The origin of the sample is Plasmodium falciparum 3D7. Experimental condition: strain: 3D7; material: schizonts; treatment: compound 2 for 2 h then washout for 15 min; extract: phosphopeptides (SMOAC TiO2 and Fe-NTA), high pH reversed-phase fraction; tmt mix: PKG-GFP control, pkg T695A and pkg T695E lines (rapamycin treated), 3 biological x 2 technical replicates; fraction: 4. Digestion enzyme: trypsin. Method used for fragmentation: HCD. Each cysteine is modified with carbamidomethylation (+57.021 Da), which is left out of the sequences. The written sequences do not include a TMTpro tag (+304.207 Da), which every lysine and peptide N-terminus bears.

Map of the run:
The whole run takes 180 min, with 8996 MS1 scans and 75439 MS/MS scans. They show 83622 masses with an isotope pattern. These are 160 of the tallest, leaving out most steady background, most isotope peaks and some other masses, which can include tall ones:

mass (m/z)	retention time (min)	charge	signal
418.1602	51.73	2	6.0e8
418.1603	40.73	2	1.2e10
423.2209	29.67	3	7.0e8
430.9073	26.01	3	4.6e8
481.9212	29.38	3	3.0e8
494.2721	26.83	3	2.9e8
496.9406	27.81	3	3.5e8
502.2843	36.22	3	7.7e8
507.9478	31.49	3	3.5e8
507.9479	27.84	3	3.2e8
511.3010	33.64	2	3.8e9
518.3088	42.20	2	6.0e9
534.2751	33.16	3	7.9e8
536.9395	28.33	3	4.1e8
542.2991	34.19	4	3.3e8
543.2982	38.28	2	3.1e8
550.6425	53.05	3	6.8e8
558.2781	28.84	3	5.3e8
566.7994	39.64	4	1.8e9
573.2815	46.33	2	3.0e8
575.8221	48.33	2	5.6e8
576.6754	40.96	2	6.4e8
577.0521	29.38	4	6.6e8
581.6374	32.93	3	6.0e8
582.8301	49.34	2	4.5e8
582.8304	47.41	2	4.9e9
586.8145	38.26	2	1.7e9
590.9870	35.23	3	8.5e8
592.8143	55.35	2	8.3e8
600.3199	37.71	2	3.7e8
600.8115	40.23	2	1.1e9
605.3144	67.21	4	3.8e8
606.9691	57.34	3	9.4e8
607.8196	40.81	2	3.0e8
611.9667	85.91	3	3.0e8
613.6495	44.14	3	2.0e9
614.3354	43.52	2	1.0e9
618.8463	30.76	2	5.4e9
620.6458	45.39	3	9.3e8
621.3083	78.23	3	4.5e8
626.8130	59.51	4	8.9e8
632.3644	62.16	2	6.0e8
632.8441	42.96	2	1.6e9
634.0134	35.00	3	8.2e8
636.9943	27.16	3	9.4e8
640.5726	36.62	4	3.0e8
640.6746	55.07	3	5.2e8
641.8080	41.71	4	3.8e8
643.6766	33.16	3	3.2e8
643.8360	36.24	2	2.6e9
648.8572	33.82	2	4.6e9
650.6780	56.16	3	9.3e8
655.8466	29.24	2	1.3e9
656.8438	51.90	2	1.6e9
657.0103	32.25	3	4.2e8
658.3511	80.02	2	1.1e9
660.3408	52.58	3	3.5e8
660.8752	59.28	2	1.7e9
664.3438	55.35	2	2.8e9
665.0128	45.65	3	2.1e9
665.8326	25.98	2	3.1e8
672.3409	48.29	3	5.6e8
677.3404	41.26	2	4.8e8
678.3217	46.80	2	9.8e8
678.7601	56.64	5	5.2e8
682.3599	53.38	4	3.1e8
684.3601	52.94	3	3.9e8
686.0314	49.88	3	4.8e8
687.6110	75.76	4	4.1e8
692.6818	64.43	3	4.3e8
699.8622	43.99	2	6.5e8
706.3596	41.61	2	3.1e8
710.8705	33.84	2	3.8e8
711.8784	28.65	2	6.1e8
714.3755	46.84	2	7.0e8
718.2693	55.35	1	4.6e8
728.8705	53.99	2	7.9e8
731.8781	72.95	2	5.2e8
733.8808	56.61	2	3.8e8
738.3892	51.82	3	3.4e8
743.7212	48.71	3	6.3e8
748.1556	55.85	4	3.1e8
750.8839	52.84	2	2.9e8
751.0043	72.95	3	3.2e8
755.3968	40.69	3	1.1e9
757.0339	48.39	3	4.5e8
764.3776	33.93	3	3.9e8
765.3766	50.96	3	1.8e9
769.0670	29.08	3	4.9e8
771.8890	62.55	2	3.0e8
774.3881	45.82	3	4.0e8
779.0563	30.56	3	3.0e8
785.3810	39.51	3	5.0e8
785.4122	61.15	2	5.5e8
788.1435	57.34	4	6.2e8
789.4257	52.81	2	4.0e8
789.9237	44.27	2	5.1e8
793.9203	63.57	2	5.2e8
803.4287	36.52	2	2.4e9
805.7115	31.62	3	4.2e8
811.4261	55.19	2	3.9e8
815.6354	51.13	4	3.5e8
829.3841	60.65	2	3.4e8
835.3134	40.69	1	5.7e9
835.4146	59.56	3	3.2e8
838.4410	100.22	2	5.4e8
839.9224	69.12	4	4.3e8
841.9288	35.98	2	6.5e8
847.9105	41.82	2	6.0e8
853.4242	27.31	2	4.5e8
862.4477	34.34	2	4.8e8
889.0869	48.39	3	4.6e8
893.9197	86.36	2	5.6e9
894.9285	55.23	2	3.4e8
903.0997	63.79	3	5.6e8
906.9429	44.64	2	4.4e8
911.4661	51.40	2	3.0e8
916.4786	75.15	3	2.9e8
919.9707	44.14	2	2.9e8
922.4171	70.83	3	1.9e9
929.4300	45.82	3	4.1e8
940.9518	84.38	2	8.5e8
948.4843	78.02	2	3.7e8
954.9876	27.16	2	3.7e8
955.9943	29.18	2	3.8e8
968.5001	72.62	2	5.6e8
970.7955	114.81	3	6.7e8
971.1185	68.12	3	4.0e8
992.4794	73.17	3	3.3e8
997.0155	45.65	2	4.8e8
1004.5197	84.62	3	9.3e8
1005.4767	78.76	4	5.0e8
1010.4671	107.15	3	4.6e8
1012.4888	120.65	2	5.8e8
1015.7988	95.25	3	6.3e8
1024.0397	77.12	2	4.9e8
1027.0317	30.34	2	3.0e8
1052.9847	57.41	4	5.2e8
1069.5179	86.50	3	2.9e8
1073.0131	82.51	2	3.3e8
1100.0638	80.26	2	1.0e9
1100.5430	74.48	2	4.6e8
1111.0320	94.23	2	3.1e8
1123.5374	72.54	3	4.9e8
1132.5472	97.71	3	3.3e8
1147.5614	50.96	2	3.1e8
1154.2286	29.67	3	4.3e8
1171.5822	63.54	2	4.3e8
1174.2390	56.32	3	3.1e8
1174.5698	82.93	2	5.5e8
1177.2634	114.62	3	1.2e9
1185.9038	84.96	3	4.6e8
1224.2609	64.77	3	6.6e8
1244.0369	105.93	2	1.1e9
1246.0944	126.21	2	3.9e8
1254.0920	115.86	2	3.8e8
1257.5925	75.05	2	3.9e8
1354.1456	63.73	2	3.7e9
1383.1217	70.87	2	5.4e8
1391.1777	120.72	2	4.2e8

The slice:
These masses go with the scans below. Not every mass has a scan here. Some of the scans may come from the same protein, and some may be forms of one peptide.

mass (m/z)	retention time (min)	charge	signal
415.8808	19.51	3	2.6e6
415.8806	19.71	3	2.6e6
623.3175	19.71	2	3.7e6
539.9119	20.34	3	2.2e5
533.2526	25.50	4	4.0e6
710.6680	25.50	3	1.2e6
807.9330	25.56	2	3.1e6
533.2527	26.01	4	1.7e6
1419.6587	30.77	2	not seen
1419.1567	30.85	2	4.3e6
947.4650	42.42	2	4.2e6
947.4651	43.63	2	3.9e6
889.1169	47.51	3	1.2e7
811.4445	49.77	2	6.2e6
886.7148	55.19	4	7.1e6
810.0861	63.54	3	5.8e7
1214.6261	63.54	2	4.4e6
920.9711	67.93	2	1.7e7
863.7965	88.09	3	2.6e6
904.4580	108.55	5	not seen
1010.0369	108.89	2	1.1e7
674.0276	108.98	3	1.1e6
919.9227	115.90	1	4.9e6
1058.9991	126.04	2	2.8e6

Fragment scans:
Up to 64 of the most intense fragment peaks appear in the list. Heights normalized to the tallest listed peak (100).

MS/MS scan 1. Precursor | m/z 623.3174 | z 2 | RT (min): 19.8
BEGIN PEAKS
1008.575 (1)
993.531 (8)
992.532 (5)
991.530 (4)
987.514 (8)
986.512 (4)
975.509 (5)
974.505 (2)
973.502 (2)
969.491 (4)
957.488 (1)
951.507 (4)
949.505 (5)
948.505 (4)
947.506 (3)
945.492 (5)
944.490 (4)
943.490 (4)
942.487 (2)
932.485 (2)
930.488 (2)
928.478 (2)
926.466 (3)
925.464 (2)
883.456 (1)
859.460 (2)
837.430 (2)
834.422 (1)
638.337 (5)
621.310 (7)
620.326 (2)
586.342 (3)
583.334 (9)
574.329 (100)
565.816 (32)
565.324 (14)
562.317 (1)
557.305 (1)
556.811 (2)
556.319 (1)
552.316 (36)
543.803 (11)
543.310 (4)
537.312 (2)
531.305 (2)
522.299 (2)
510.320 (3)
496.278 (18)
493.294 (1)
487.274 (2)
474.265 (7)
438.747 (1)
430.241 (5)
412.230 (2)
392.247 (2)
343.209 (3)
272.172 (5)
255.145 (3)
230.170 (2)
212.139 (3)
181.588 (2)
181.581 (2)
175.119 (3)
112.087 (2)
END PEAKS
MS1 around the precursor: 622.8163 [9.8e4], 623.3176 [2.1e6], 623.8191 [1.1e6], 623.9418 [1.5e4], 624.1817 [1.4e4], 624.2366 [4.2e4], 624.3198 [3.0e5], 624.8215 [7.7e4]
Assigned peaks: 112.087 is imm R-NH3 | 175.119 is y1 | 255.145 is y2-NH3 | 272.172 is y2 | 343.209 is y3 | 392.247 is b1 | 412.230 is y4-H2O | 430.241 is y4 | 438.747 is b6-H3PO4(2+) | 487.274 is b7-H3PO4(2+) | 493.294 is b2 | 562.317 is b3-H3PO4 | 574.329 is parent-H3PO4(2+) | 586.342 is y5
Candidate: STS[Phospho]RSAPR
Certainty: 0.90
From: PRE-binding protein (PF3D7_1011800, Q8IJS7)

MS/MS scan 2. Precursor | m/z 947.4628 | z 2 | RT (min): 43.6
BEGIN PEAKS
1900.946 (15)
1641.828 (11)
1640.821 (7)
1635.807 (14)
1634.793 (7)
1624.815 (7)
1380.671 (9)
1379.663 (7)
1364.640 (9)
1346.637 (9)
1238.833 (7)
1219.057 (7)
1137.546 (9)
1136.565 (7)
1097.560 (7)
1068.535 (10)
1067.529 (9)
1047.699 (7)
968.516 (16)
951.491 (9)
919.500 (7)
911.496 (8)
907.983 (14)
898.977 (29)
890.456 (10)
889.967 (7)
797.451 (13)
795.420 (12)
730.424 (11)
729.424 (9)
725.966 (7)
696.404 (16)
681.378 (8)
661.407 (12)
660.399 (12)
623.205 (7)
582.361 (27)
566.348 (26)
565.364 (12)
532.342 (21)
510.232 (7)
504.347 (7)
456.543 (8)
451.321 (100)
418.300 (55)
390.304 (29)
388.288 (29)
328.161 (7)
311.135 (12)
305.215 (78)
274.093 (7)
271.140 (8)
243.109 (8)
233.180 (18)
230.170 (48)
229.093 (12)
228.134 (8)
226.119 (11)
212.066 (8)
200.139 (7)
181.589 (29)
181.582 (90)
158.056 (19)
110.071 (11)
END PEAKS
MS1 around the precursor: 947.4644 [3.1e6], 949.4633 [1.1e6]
Assigned peaks: 305.215 is whole tag | 390.304 is a1 | 418.300 is b1 | 451.321 is y1 | 504.347 is a2 | 532.342 is b2 | 566.348 is y2 | 660.399 is b3 | 681.378 is y3 | 729.424 is b4-H3PO4 | 795.420 is y4 | 1067.529 is y7 | 1068.535 is y7 M+1
Candidate: INQS[Phospho]GNTNDDK
Certainty: 0.98
From: PRE-binding protein (PF3D7_1011800, Q8IJS7)

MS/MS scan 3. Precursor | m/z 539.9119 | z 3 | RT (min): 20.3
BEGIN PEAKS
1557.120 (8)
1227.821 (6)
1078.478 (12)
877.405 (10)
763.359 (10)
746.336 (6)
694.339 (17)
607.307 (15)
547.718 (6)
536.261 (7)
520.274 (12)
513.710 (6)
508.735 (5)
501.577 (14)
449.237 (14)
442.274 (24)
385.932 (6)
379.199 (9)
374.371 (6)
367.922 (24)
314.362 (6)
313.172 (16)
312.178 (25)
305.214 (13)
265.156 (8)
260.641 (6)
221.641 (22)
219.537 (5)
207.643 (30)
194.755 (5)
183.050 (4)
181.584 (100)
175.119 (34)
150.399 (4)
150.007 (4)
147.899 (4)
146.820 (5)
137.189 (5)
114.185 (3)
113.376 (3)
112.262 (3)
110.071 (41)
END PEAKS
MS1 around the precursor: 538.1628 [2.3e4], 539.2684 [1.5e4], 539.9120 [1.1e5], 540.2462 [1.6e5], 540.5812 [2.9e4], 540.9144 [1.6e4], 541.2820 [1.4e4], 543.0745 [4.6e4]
Assigned peaks: 110.071 is imm H | 175.119 is y1 | 221.641 is b1(2+) | 260.641 is y4(2+) | 265.156 is b2(2+) | 305.214 is whole tag | 312.178 is y2 | 313.172 is b3-H2O(2+) | 379.199 is b4(2+) | 442.274 is b1 | 449.237 is y3 | 520.274 is y4 | 536.261 is b8-H3PO4(2+) | 607.307 is y5 | 694.339 is y6 | 763.359 is y7-H3PO4 | 877.405 is y8-H3PO4 | 1078.478 is y10-H3PO4
Candidate: HSNNS[Phospho]SSAHHR
Certainty: 0.95
From: PRE-binding protein (PF3D7_1011800, Q8IJS7)

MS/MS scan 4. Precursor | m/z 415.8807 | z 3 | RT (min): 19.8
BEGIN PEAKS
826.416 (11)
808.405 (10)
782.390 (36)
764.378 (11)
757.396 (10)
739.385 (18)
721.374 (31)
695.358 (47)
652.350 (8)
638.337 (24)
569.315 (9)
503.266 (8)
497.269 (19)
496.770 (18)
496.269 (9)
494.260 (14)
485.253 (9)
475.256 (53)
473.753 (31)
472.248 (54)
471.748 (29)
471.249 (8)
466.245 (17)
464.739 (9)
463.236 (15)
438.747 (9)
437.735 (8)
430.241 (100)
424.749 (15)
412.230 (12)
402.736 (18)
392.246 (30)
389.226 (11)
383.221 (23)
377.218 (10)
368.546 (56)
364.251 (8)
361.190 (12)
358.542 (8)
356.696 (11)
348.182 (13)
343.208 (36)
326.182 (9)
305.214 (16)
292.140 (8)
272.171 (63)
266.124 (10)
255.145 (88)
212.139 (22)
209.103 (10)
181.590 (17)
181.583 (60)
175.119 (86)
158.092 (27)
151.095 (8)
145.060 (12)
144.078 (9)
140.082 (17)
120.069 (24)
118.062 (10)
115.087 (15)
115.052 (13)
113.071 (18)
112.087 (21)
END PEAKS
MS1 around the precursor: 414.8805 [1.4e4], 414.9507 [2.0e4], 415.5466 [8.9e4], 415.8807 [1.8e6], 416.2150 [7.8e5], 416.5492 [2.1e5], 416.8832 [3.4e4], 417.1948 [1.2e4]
Assigned peaks: 112.087 is imm R-NH3 | 158.092 is y1-NH3 | 175.119 is y1 | 255.145 is y2-NH3 | 272.171 is y2 | 305.214 is whole tag | 326.182 is y3-NH3 | 343.208 is y3 | 364.251 is a1 | 383.221 is parent-H3PO4(3+) | 392.246 is b1 | 412.230 is y4-H2O | 430.241 is y4 | 438.747 is b6-H3PO4(2+) | 569.315 is y5-NH3
Candidate: STS[Phospho]RSAPR
Certainty: 0.50
Not ruled out: ST[Phospho]SRSAPR, 0.30; S[Phospho]TSRSAPR, 0.20
From: PRE-binding protein (PF3D7_1011800, Q8IJS7)

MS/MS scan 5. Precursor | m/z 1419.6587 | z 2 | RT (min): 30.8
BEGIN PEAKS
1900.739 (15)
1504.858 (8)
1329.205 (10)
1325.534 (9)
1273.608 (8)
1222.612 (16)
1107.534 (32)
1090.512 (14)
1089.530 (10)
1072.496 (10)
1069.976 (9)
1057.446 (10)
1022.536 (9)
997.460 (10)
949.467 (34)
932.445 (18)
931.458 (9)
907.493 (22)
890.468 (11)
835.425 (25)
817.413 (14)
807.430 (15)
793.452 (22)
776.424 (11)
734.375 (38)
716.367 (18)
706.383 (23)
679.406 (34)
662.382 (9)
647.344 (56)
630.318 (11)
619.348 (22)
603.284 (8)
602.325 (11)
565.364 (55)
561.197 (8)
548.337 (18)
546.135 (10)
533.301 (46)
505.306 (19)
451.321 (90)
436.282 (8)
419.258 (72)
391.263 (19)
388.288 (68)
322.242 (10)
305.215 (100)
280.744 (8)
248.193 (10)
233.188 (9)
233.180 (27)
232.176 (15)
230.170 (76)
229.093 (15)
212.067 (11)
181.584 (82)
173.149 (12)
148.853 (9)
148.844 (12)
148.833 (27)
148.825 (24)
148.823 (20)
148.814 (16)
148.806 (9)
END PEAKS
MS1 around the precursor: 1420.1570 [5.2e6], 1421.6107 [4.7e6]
Assigned peaks: 229.093 is int. NN | 305.215 is whole tag | 391.263 is a1 | 419.258 is b1 | 451.321 is y1 | 505.306 is a2 | 533.301 is b2 | 548.337 is y2-NH3 | 565.364 is y2 | 619.348 is a3 | 630.318 is b3-NH3 | 647.344 is b3 | 662.382 is y3-NH3 | 679.406 is y3 | 706.383 is a4 | 716.367 is b4-H2O | 734.375 is b4 | 776.424 is y4-NH3 | 793.452 is y4 | 807.430 is a5 | 817.413 is b5-H2O | 835.425 is b5 | 890.468 is y5-NH3 | 907.493 is y5 | 931.458 is b6-H2O | 932.445 is b6-NH3 | 949.467 is b6 | 1089.530 is b8-H2O | 1090.512 is b8-NH3 | 1107.534 is b8 | 1222.612 is y8
Candidate: NNNSTNTGINNS[Phospho]SNNNNNNK as its M+1 isotope
Certainty: 0.90
From: PRE-binding protein (PF3D7_1011800, Q8IJS7)

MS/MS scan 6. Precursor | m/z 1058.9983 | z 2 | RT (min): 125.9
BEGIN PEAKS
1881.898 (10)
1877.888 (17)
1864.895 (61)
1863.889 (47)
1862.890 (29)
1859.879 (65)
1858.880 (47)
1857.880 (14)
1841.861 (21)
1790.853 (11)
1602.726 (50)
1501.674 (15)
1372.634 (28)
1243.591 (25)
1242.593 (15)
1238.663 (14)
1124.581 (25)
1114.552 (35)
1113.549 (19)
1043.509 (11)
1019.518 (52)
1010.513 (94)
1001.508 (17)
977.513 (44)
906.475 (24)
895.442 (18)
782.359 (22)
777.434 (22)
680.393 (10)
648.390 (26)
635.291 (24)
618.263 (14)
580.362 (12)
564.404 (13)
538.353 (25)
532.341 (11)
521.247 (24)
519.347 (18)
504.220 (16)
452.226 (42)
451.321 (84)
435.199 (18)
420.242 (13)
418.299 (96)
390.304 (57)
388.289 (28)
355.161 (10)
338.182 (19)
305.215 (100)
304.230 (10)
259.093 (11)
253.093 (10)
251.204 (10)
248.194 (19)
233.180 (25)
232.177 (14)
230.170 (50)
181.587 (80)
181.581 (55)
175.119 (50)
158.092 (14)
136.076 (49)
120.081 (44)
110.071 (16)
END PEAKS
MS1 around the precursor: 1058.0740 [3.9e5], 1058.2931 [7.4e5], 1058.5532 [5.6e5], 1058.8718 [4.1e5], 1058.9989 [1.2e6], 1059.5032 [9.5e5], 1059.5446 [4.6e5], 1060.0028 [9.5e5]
Assigned peaks: 120.081 is imm F | 136.076 is imm Y | 158.092 is y1-NH3 | 175.119 is y1 | 305.215 is whole tag | 338.182 is y2 | 390.304 is a1 | 418.299 is b1 | 435.199 is y3-NH3 | 452.226 is y3 | 519.347 is b2 | 521.247 is y4-H3PO4 | 635.291 is y5-H3PO4 | 648.390 is b3 | 777.434 is b4 | 782.359 is y6-H3PO4 | 895.442 is y7-H3PO4 | 906.475 is b5 | 977.513 is b6 | 1113.549 is y9-H3PO4 | 1124.581 is b7 | 1242.593 is y10-H3PO4
Candidate: LTEEEAFLFNS[Phospho]NYR
Certainty: 0.99
From: PRE-binding protein (PF3D7_1011800, Q8IJS7)

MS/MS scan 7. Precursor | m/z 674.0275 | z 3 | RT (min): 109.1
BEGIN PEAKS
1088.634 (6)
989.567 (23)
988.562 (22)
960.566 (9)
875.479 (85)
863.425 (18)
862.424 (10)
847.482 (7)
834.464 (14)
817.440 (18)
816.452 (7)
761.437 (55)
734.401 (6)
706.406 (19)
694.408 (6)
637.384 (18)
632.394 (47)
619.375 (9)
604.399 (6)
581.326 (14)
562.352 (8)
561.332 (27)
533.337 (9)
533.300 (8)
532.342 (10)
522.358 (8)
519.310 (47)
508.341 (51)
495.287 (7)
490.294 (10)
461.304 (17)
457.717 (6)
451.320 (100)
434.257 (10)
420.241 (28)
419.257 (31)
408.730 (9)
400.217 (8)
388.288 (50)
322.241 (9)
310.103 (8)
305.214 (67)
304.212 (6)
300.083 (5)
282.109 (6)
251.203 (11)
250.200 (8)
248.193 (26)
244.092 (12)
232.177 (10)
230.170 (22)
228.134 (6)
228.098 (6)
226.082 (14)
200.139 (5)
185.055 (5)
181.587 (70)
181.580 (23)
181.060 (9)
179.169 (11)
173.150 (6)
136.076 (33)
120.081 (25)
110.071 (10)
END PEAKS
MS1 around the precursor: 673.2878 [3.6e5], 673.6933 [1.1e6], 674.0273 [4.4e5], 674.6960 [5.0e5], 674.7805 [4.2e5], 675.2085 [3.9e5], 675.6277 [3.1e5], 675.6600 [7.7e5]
Assigned peaks: 200.139 is int. NL-CO | 226.082 is int. EN-H2O | 228.134 is int. NL | 244.092 is int. EN | 305.214 is whole tag | 420.241 is b1 | 451.320 is y1 | 457.717 is y5-H2O(2+) | 508.341 is y2 | 519.310 is b2 | 604.399 is a3 | 619.375 is y3-H2O | 632.394 is b3 | 637.384 is y3 | 706.406 is y4-H3PO4 | 761.437 is b4 | 834.464 is y5-H3PO4 | 847.482 is a5 | 875.479 is b5 | 960.566 is a6 | 988.562 is b6 | 989.567 is b6 M+1
Candidate: DVLENLVQS[Phospho]EGK as its M+1 isotope
Certainty: 0.99
From: PRE-binding protein (PF3D7_1011800, Q8IJS7)

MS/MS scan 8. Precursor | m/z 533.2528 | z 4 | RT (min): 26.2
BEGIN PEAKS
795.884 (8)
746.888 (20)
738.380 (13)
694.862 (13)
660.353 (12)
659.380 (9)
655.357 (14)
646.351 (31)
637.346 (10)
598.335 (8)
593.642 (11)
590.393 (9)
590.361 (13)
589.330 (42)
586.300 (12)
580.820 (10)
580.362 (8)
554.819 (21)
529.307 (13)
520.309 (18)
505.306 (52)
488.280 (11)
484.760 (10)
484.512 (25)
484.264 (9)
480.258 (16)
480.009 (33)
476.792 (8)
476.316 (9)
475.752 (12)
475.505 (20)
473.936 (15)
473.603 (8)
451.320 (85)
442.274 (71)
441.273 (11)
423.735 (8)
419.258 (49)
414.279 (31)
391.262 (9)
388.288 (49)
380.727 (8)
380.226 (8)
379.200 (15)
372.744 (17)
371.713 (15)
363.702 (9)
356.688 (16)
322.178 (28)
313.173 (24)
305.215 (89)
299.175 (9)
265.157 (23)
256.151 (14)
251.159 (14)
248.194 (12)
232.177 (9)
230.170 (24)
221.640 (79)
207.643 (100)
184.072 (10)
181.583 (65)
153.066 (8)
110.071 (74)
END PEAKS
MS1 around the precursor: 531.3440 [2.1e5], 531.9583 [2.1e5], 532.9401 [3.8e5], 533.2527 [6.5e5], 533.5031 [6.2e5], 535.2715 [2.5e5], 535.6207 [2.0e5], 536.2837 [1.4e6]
Against scan 3, this peptide measures about 512.27 Da heavier. Recurring here: that scan's b1, b1(2+), b2(2+) and b4(2+).
Assigned peaks: 110.071 is imm H | 221.640 is b1(2+) | 256.151 is b2-H2O(2+) | 265.157 is b2(2+) | 305.215 is whole tag | 313.173 is b3-H2O(2+) | 322.178 is b3(2+) | 372.744 is y3(2+) | 379.200 is b4(2+) | 414.279 is a1 | 441.273 is y4(2+) | 442.274 is b1 | 451.320 is y1 | 476.792 is y5(2+) | 520.309 is y6(2+) | 529.307 is b2 | 554.819 is y7-H3PO4(2+) | 590.393 is y2-NH3 | 795.884 is y11-H3PO4(2+)
Candidate: HSNNS[Phospho]S[Phospho]SAHHRK
Certainty: 0.65
Not ruled out: HS[Phospho]NNSS[Phospho]SAHHRK, 0.15; HSNNS[Phospho]SS[Phospho]AHHRK, 0.10
From: PRE-binding protein (PF3D7_1011800, Q8IJS7)

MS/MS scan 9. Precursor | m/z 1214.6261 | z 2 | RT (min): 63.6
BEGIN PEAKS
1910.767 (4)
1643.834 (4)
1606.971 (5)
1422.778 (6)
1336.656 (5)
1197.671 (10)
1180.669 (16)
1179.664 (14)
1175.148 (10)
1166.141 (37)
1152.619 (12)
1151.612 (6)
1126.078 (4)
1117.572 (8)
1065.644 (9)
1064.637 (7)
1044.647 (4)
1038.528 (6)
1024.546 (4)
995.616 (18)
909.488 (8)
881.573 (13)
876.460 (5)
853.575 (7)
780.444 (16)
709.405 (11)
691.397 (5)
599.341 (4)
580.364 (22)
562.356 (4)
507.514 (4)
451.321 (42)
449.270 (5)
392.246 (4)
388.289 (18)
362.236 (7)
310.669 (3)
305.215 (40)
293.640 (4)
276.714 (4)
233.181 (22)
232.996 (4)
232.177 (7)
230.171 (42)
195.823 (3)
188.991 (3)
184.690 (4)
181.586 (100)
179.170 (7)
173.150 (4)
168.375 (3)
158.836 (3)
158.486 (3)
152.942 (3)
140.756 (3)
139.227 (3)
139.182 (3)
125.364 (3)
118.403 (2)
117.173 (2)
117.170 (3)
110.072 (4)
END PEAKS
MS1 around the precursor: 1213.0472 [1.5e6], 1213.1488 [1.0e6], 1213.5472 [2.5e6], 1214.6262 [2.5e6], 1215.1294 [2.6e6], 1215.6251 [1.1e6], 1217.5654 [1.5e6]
Assigned peaks: 305.215 is whole tag | 362.236 is b1 | 449.270 is b2 | 451.321 is y1 | 562.356 is y2-H2O | 580.364 is y2 | 691.397 is y3-H2O | 709.405 is y3 | 780.444 is y4 | 853.575 is a3 | 881.573 is b3 | 909.488 is y5 | 995.616 is b4 | 1038.528 is y6 | 1064.637 is b5-H3PO4 | 1065.644 is b5-H3PO4 M+1 | 1151.612 is y7 | 1179.664 is b6-H3PO4 | 1180.669 is b6-H3PO4 M+1
Candidate: GSKNS[Phospho]DIEEAEEK
Certainty: 0.99
From: PRE-binding protein (PF3D7_1011800, Q8IJS7)

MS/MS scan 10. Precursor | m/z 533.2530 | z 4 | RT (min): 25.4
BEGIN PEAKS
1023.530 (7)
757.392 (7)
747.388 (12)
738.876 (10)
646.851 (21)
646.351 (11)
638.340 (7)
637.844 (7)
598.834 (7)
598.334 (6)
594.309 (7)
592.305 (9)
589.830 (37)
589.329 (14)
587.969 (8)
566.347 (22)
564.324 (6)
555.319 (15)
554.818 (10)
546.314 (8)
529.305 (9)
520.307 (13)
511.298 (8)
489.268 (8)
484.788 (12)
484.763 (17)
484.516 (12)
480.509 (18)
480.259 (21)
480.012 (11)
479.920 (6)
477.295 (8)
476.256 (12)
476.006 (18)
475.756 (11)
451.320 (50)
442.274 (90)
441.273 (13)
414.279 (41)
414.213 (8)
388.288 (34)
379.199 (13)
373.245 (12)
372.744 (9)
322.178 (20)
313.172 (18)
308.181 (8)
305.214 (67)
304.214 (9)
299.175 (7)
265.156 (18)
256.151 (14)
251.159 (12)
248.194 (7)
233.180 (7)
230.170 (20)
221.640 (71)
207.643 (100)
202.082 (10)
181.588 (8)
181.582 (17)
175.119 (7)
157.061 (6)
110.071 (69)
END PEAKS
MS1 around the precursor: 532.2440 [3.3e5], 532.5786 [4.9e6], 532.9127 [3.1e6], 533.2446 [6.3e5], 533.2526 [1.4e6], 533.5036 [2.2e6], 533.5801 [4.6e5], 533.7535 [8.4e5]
Relative to scan 3, the neutral mass is about 512.27 Da heavier. The peaks in common include that scan's b1, b1(2+), b2(2+) and b4(2+).
Assigned peaks: 110.071 is imm H | 202.082 is int. SN | 221.640 is b1(2+) | 256.151 is b2-H2O(2+) | 265.156 is b2(2+) | 304.214 is y2(2+) | 305.214 is whole tag | 313.172 is b3-H2O(2+) | 322.178 is b3(2+) | 372.744 is y3(2+) | 379.199 is b4(2+) | 414.279 is a1 | 441.273 is y4(2+) | 442.274 is b1 | 451.320 is y1 | 511.298 is b2-H2O | 520.307 is y6(2+) | 529.305 is b2 | 554.818 is y7-H3PO4(2+) | 757.392 is b4
Candidate: HSNNS[Phospho]S[Phospho]SAHHRK
Certainty: 0.90
Not ruled out: HSNNS[Phospho]SS[Phospho]AHHRK, 0.05
From: PRE-binding protein (PF3D7_1011800, Q8IJS7)

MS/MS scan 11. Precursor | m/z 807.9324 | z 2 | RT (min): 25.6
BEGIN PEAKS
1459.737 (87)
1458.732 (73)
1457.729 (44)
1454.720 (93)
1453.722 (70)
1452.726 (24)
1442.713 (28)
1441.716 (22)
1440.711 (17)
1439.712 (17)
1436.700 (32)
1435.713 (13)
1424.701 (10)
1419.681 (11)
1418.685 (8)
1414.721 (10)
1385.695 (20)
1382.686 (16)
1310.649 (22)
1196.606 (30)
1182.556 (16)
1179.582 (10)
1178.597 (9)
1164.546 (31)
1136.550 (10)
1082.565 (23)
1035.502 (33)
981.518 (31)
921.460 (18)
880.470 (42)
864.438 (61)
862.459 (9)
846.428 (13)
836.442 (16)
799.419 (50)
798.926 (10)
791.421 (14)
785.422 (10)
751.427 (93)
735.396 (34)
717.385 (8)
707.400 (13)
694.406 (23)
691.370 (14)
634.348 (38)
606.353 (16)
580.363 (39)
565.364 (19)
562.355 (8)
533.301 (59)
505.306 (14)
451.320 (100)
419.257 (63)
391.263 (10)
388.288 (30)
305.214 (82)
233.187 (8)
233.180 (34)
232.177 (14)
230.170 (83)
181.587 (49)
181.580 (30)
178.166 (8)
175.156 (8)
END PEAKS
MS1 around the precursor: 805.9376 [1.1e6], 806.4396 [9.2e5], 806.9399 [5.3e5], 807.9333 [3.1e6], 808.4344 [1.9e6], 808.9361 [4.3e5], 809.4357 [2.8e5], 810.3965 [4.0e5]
Assigned peaks: 305.214 is whole tag | 391.263 is a1 | 419.257 is b1 | 451.320 is y1 | 505.306 is a2 | 533.301 is b2 | 562.355 is y2-H2O | 580.363 is y2 | 606.353 is a3 | 634.348 is b3 | 694.406 is y3 | 707.400 is a4 | 717.385 is b4-H2O | 735.396 is b4 | 751.427 is y4 | 798.926 is parent-H2O(2+) | 799.419 is parent-NH3(2+) | 836.442 is a5 | 846.428 is b5-H2O | 862.459 is y5-H2O | 864.438 is b5 | 880.470 is y5 | 921.460 is b6 | 981.518 is y6 | 1035.502 is b7 | 1082.565 is y7 | 1136.550 is a8 | 1164.546 is b8 | 1178.597 is y8-H2O | 1179.582 is y8-NH3 | 1196.606 is y8
Candidate: NNTTEGNEK
Certainty: 0.99
From: PRE-binding protein (PF3D7_1011800, Q8IJS7)

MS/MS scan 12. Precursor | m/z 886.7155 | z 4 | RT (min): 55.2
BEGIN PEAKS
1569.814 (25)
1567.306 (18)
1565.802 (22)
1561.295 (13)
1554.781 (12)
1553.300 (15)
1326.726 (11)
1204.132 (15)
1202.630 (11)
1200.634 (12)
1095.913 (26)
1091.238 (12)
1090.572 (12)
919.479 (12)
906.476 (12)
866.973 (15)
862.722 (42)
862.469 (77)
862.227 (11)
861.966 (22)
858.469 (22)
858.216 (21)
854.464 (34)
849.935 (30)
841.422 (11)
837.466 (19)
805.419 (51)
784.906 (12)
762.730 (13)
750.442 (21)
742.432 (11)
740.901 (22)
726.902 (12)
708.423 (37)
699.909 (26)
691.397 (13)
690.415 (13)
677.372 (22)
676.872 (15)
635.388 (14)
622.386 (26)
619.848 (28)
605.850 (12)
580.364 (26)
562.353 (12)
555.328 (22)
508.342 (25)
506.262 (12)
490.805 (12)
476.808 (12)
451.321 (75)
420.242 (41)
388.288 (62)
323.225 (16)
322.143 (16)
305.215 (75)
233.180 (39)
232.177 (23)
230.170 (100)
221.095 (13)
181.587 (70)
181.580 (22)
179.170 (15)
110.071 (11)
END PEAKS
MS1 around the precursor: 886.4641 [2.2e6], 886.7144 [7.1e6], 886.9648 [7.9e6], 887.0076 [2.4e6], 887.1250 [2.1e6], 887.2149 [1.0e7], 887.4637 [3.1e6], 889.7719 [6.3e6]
Assigned peaks: 305.215 is whole tag | 420.242 is b1 | 451.321 is y1 | 490.805 is b3(2+) | 555.328 is b4(2+) | 562.353 is y2-H2O | 580.364 is y2 | 619.848 is b5(2+) | 635.388 is y5(2+) | 676.872 is b6(2+) | 677.372 is b6(2+) M+1 | 690.415 is y3-H2O | 691.397 is y3-NH3 | 699.909 is y6(2+) | 708.423 is y3 | 740.901 is b7(2+) | 805.419 is b8(2+) | 837.466 is y4 | 861.966 is b9(2+) | 862.227 is parent-H3PO4(4+)
Candidate: DKQEENQELNQT[Phospho]EKEQEK
Certainty: 0.99
From: PRE-binding protein (PF3D7_1011800, Q8IJS7)

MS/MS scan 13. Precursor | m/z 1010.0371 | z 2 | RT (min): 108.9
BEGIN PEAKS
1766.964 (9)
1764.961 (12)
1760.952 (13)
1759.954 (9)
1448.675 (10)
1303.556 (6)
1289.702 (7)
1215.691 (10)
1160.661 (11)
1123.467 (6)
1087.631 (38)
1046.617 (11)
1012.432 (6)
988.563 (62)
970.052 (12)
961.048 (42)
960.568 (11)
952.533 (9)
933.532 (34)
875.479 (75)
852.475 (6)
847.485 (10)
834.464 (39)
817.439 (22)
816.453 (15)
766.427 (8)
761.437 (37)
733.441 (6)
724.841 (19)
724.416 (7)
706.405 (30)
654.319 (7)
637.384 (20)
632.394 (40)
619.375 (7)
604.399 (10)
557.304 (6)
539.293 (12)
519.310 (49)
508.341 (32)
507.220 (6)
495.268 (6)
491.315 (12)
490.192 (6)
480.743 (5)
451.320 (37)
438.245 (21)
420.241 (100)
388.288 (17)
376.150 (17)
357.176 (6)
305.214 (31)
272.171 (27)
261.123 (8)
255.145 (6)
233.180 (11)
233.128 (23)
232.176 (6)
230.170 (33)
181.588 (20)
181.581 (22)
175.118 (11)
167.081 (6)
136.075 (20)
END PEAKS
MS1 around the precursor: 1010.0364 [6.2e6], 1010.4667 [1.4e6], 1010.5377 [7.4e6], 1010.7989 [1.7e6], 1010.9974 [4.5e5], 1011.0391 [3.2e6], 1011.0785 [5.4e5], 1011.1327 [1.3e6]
Assigned peaks: 305.214 is whole tag | 357.176 is int. LEN | 420.241 is b1 | 451.320 is y1 | 491.315 is a2 | 508.341 is y2 | 519.310 is b2 | 604.399 is a3 | 619.375 is y3-H2O | 632.394 is b3 | 637.384 is y3 | 706.405 is y4-H3PO4 | 733.441 is a4 | 761.437 is b4 | 834.464 is y5-H3PO4 | 847.485 is a5 | 875.479 is b5 | 933.532 is y6-H3PO4 | 960.568 is a6 | 961.048 is parent-H3PO4(2+) | 988.563 is b6 | 1046.617 is y7-H3PO4 | 1087.631 is b7 | 1160.661 is y8-H3PO4 | 1215.691 is b8 | 1289.702 is y9-H3PO4
Candidate: DVLENLVQS[Phospho]EGK
Certainty: 0.99
From: PRE-binding protein (PF3D7_1011800, Q8IJS7)

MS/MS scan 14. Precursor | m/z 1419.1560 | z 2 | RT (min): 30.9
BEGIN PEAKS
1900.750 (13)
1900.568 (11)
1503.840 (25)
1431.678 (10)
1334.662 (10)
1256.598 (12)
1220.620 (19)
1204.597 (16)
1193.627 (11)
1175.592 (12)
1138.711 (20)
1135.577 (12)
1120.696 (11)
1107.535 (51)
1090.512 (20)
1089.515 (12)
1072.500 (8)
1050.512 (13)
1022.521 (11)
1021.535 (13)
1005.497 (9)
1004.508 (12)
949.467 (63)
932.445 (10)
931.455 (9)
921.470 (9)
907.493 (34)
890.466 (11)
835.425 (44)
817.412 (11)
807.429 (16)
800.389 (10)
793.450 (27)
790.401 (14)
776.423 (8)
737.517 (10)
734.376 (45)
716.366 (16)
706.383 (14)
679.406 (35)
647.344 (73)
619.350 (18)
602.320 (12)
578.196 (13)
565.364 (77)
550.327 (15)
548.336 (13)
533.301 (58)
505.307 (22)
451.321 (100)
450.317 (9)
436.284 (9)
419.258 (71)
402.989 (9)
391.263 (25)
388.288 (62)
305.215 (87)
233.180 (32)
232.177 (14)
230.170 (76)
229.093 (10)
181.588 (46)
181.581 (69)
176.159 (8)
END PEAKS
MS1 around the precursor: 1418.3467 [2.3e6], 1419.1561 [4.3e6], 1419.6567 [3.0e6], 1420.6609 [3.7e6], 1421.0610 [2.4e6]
Assigned peaks: 229.093 is int. NN | 305.215 is whole tag | 391.263 is a1 | 419.258 is b1 | 451.321 is y1 | 505.307 is a2 | 533.301 is b2 | 548.336 is y2-NH3 | 565.364 is y2 | 619.350 is a3 | 647.344 is b3 | 679.406 is y3 | 706.383 is a4 | 716.366 is b4-H2O | 734.376 is b4 | 776.423 is y4-NH3 | 793.450 is y4 | 807.429 is a5 | 817.412 is b5-H2O | 835.425 is b5 | 890.466 is y5-NH3 | 907.493 is y5 | 921.470 is a6 | 931.455 is b6-H2O | 932.445 is b6-NH3 | 949.467 is b6 | 1004.508 is y6-NH3 | 1021.535 is y6 | 1022.521 is a7 | 1050.512 is b7 | 1090.512 is b8-NH3 | 1107.535 is b8 | 1135.577 is y7 | 1204.597 is y8-H3PO4 | 1220.620 is b9 | 1334.662 is b10 | 1431.678 is b11-NH3
Candidate: NNNSTNTGINNSS[Phospho]NNNNNNK
Certainty: 0.85
Not ruled out: NNNSTNTGINNS[Phospho]SNNNNNNK, 0.10
From: PRE-binding protein (PF3D7_1011800, Q8IJS7)

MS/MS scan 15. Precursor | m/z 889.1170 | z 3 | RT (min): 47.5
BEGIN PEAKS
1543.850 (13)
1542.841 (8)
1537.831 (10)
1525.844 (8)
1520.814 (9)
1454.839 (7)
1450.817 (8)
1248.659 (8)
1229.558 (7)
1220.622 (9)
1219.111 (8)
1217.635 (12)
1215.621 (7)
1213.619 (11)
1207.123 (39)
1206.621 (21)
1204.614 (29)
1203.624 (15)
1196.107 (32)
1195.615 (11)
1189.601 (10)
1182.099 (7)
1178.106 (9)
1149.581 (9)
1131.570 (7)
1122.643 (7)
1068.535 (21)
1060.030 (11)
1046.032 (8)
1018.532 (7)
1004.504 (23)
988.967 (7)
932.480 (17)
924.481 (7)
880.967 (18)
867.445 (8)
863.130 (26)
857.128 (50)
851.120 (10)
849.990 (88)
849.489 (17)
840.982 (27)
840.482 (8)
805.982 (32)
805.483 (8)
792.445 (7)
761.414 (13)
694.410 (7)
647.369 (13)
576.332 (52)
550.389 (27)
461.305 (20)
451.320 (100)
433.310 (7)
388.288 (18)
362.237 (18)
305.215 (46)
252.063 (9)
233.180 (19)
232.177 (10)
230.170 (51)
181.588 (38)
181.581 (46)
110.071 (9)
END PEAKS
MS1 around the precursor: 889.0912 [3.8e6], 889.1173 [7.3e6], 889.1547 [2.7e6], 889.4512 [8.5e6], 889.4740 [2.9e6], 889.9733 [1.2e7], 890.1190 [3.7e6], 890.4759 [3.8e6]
Assigned peaks: none
Candidate: unknown

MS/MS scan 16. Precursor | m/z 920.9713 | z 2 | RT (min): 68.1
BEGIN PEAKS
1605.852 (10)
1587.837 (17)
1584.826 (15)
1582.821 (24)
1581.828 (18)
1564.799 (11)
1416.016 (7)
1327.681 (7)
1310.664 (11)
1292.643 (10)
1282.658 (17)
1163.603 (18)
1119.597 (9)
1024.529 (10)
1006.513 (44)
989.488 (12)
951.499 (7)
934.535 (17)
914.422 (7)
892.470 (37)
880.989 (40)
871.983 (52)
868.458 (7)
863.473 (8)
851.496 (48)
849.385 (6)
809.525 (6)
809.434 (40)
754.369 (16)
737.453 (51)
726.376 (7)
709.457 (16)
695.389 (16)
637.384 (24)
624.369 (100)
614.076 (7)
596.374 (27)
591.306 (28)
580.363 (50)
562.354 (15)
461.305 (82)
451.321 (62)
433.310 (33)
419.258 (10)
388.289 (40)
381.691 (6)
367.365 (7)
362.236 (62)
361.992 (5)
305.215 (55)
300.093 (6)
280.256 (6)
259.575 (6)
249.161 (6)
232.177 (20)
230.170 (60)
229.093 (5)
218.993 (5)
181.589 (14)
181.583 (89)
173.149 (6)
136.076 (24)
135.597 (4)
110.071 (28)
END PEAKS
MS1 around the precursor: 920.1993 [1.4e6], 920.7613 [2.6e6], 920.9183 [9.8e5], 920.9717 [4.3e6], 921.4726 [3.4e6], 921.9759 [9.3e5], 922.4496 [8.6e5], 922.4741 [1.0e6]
Assigned peaks: 136.076 is imm Y | 305.215 is whole tag | 362.236 is b1 | 433.310 is a2 | 451.321 is y1 | 461.305 is b2 | 562.354 is y2-H2O | 580.363 is y2 | 596.374 is a3 | 624.369 is b3 | 695.389 is y3 | 709.457 is a4 | 737.453 is b4 | 809.434 is y4 | 851.496 is b5 | 871.983 is parent-H3PO4(2+) | 892.470 is y5-H3PO4 | 934.535 is b6-H3PO4 | 1006.513 is y6-H3PO4 | 1119.597 is y7-H3PO4 | 1163.603 is b8-H3PO4 | 1282.658 is y8-H3PO4 | 1292.643 is b9-H3PO4
Candidate: GVYINT[Phospho]NDEK
Certainty: 0.99
From: PRE-binding protein (PF3D7_1011800, Q8IJS7)

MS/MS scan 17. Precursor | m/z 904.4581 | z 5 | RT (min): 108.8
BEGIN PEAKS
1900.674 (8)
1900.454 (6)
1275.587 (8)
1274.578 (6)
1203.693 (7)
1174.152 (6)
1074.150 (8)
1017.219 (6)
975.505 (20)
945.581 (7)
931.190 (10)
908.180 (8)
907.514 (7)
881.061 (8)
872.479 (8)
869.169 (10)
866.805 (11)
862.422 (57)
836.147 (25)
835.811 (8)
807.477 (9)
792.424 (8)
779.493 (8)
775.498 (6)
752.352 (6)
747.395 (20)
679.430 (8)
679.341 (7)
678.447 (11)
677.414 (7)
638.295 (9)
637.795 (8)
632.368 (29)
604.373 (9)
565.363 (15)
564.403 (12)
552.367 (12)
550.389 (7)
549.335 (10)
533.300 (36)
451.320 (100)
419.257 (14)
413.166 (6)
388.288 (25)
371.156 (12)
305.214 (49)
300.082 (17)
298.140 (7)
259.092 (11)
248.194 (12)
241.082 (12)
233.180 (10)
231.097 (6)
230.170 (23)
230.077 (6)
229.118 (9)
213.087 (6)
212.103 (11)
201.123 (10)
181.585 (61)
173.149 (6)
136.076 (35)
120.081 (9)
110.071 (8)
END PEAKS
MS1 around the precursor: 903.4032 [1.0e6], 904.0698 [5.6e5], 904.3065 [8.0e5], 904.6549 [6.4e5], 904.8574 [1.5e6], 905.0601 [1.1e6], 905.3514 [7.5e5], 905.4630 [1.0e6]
Assigned peaks: none
Candidate: none found

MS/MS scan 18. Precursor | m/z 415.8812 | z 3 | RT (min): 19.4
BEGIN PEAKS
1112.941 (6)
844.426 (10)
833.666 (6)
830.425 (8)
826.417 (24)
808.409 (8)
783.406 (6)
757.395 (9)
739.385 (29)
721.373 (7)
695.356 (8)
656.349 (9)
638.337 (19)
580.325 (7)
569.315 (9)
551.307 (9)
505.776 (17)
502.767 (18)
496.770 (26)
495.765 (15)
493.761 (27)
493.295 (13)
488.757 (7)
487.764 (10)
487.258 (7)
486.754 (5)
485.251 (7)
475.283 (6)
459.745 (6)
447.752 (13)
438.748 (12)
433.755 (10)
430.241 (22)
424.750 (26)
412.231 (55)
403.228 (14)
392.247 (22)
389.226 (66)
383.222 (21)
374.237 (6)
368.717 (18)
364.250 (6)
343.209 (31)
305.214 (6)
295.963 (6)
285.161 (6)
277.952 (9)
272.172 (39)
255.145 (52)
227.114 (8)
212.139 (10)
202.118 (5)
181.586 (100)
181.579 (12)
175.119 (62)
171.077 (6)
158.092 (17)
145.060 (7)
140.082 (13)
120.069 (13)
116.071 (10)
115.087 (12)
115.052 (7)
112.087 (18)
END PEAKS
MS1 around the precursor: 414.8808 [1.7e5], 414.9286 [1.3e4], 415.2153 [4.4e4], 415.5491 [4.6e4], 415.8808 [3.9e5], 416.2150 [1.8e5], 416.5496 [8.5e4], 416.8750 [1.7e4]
Same neutral mass as scan 1, in a different charge state and at about the same time. A modification may sit on another residue here, which would move the fragments between the two sites. Recurring here: scan 1's b1, b2, y1, y2 and y3.
Assigned peaks: 112.087 is imm R-NH3 | 158.092 is y1-NH3 | 175.119 is y1 | 255.145 is y2-NH3 | 272.172 is y2 | 305.214 is whole tag | 343.209 is y3 | 364.250 is a1 | 368.717 is b4(2+) | 383.222 is parent-H3PO4(3+) | 392.247 is b1 | 403.228 is b5-H3PO4(2+) | 412.231 is y4-H3PO4 | 438.748 is b6-H3PO4(2+) | 475.283 is b2-H2O | 493.295 is b2 | 580.325 is b3
Candidate: STSRS[Phospho]APR
Certainty: 0.75
Not ruled out: STS[Phospho]RSAPR, 0.20
From: PRE-binding protein (PF3D7_1011800, Q8IJS7)

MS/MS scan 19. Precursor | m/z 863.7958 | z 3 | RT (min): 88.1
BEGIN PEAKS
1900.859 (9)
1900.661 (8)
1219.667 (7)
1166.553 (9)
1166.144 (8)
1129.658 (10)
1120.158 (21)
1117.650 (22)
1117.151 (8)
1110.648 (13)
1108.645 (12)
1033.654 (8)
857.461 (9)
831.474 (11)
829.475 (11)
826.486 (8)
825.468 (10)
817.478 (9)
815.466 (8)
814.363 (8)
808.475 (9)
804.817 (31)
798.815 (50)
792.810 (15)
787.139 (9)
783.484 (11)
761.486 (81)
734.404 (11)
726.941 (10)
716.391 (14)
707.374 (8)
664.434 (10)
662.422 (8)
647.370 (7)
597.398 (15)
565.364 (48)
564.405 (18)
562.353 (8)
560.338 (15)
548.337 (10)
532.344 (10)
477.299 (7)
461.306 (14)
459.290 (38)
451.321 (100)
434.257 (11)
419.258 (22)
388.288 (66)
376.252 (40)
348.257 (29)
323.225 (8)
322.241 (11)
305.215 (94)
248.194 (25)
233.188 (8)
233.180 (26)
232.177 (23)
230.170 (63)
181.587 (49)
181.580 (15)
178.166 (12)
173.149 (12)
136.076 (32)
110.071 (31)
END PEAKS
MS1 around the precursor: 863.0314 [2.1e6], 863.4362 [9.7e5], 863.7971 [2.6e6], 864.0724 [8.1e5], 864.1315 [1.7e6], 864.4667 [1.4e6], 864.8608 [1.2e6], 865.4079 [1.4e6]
Assigned peaks: 305.215 is whole tag | 348.257 is a1 | 376.252 is b1 | 451.321 is y1 | 459.290 is b2-H2O | 477.299 is b2 | 548.337 is y2-NH3 | 560.338 is b3-H2O | 565.364 is y2 | 597.398 is y5(2+) | 647.370 is b4-H3PO4 | 664.434 is y3 | 761.486 is y4 | 814.363 is b5-H3PO4
Candidate: ATTS[Phospho]S[Phospho]ILEEKPVNK
Certainty: 0.55
Not ruled out: ATT[Phospho]SS[Phospho]ILEEKPVNK, 0.35; AT[Phospho]TSS[Phospho]ILEEKPVNK, 0.05
From: PRE-binding protein (PF3D7_1011800, Q8IJS7)

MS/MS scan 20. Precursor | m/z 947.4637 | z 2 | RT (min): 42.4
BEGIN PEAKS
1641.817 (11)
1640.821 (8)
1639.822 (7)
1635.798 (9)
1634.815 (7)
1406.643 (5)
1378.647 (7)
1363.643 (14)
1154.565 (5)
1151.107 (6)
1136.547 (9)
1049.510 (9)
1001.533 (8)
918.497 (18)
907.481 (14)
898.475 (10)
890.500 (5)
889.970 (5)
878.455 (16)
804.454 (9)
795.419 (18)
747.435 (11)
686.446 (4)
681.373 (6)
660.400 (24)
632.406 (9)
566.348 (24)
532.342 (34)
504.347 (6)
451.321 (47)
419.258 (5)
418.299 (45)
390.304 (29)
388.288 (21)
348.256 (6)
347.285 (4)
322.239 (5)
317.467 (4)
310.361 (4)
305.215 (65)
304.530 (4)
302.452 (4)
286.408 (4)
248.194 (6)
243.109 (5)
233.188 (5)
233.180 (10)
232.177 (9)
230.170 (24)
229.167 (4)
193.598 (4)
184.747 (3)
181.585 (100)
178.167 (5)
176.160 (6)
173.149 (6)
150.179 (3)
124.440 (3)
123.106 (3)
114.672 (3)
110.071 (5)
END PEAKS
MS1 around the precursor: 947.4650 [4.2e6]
Same precursor as scan 2. A modification may sit on another residue here, which would move the fragments between the two sites. The peaks in common include that scan's b1, b2, b3, y1, y2, y3 and y4.
Assigned peaks: 243.109 is int. NQ | 305.215 is whole tag | 390.304 is a1 | 418.299 is b1 | 451.321 is y1 | 504.347 is a2 | 532.342 is b2 | 566.348 is y2 | 632.406 is a3 | 660.400 is b3 | 681.373 is y3 | 747.435 is b4 | 795.419 is y4 | 804.454 is b5 | 878.455 is y5-H3PO4 | 890.500 is a6 | 898.475 is parent-H3PO4(2+) | 918.497 is b6 | 1001.533 is b7-H3PO4 | 1049.510 is y7-H3PO4 | 1136.547 is y8-H3PO4 | 1378.647 is y10-H3PO4
Candidate: INQSGNT[Phospho]NDDK
Certainty: 0.99
From: PRE-binding protein (PF3D7_1011800, Q8IJS7)

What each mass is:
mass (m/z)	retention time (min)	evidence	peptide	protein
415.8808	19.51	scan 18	STSRS[Phospho]APR (site uncertain)	PRE-binding protein (Q8IJS7)
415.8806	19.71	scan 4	STS[Phospho]RSAPR (site uncertain)	PRE-binding protein (Q8IJS7)
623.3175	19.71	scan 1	STS[Phospho]RSAPR	PRE-binding protein (Q8IJS7)
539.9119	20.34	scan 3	HSNNS[Phospho]SSAHHR	PRE-binding protein (Q8IJS7)
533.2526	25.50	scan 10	HSNNS[Phospho]S[Phospho]SAHHRK (site uncertain)	PRE-binding protein (Q8IJS7)
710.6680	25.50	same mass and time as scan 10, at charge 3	HSNNS[Phospho]S[Phospho]SAHHRK (site uncertain)	PRE-binding protein (Q8IJS7)
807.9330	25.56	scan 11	NNTTEGNEK	PRE-binding protein (Q8IJS7)
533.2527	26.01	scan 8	HSNNS[Phospho]S[Phospho]SAHHRK (site uncertain)	PRE-binding protein (Q8IJS7)
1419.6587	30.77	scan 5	NNNSTNTGINNS[Phospho]SNNNNNNK as its M+1 isotope	PRE-binding protein (Q8IJS7)
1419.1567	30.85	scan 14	NNNSTNTGINNSS[Phospho]NNNNNNK (site uncertain)	PRE-binding protein (Q8IJS7)
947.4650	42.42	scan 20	INQSGNT[Phospho]NDDK	PRE-binding protein (Q8IJS7)
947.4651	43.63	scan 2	INQS[Phospho]GNTNDDK	PRE-binding protein (Q8IJS7)
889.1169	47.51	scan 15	unassigned	-
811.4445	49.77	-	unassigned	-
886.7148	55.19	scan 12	DKQEENQELNQT[Phospho]EKEQEK	PRE-binding protein (Q8IJS7)
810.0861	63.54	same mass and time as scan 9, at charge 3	GSKNS[Phospho]DIEEAEEK	PRE-binding protein (Q8IJS7)
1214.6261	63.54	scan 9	GSKNS[Phospho]DIEEAEEK	PRE-binding protein (Q8IJS7)
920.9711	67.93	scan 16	GVYINT[Phospho]NDEK	PRE-binding protein (Q8IJS7)
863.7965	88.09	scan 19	ATTS[Phospho]S[Phospho]ILEEKPVNK (site uncertain)	PRE-binding protein (Q8IJS7)
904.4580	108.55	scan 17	unassigned	-
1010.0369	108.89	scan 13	DVLENLVQS[Phospho]EGK	PRE-binding protein (Q8IJS7)
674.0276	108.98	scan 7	DVLENLVQS[Phospho]EGK as its M+1 isotope	PRE-binding protein (Q8IJS7)
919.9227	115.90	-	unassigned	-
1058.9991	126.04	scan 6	LTEEEAFLFNS[Phospho]NYR	PRE-binding protein (Q8IJS7)

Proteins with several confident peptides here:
- Scans 1, 2, 3, 4, 5, 6, 7, 8, 9, 10, 11, 12, 13, 14, 16, 18, 19 and 20: 12 peptides of PRE-binding protein (PF3D7_1011800, Q8IJS7). These scans cover residues 5-18, 130-140, 146-154, 181-200, 643-655, 736-749, 851-862, 975-986, 990-997, 1008-1017 and 1097-1114 of its 1139 residues.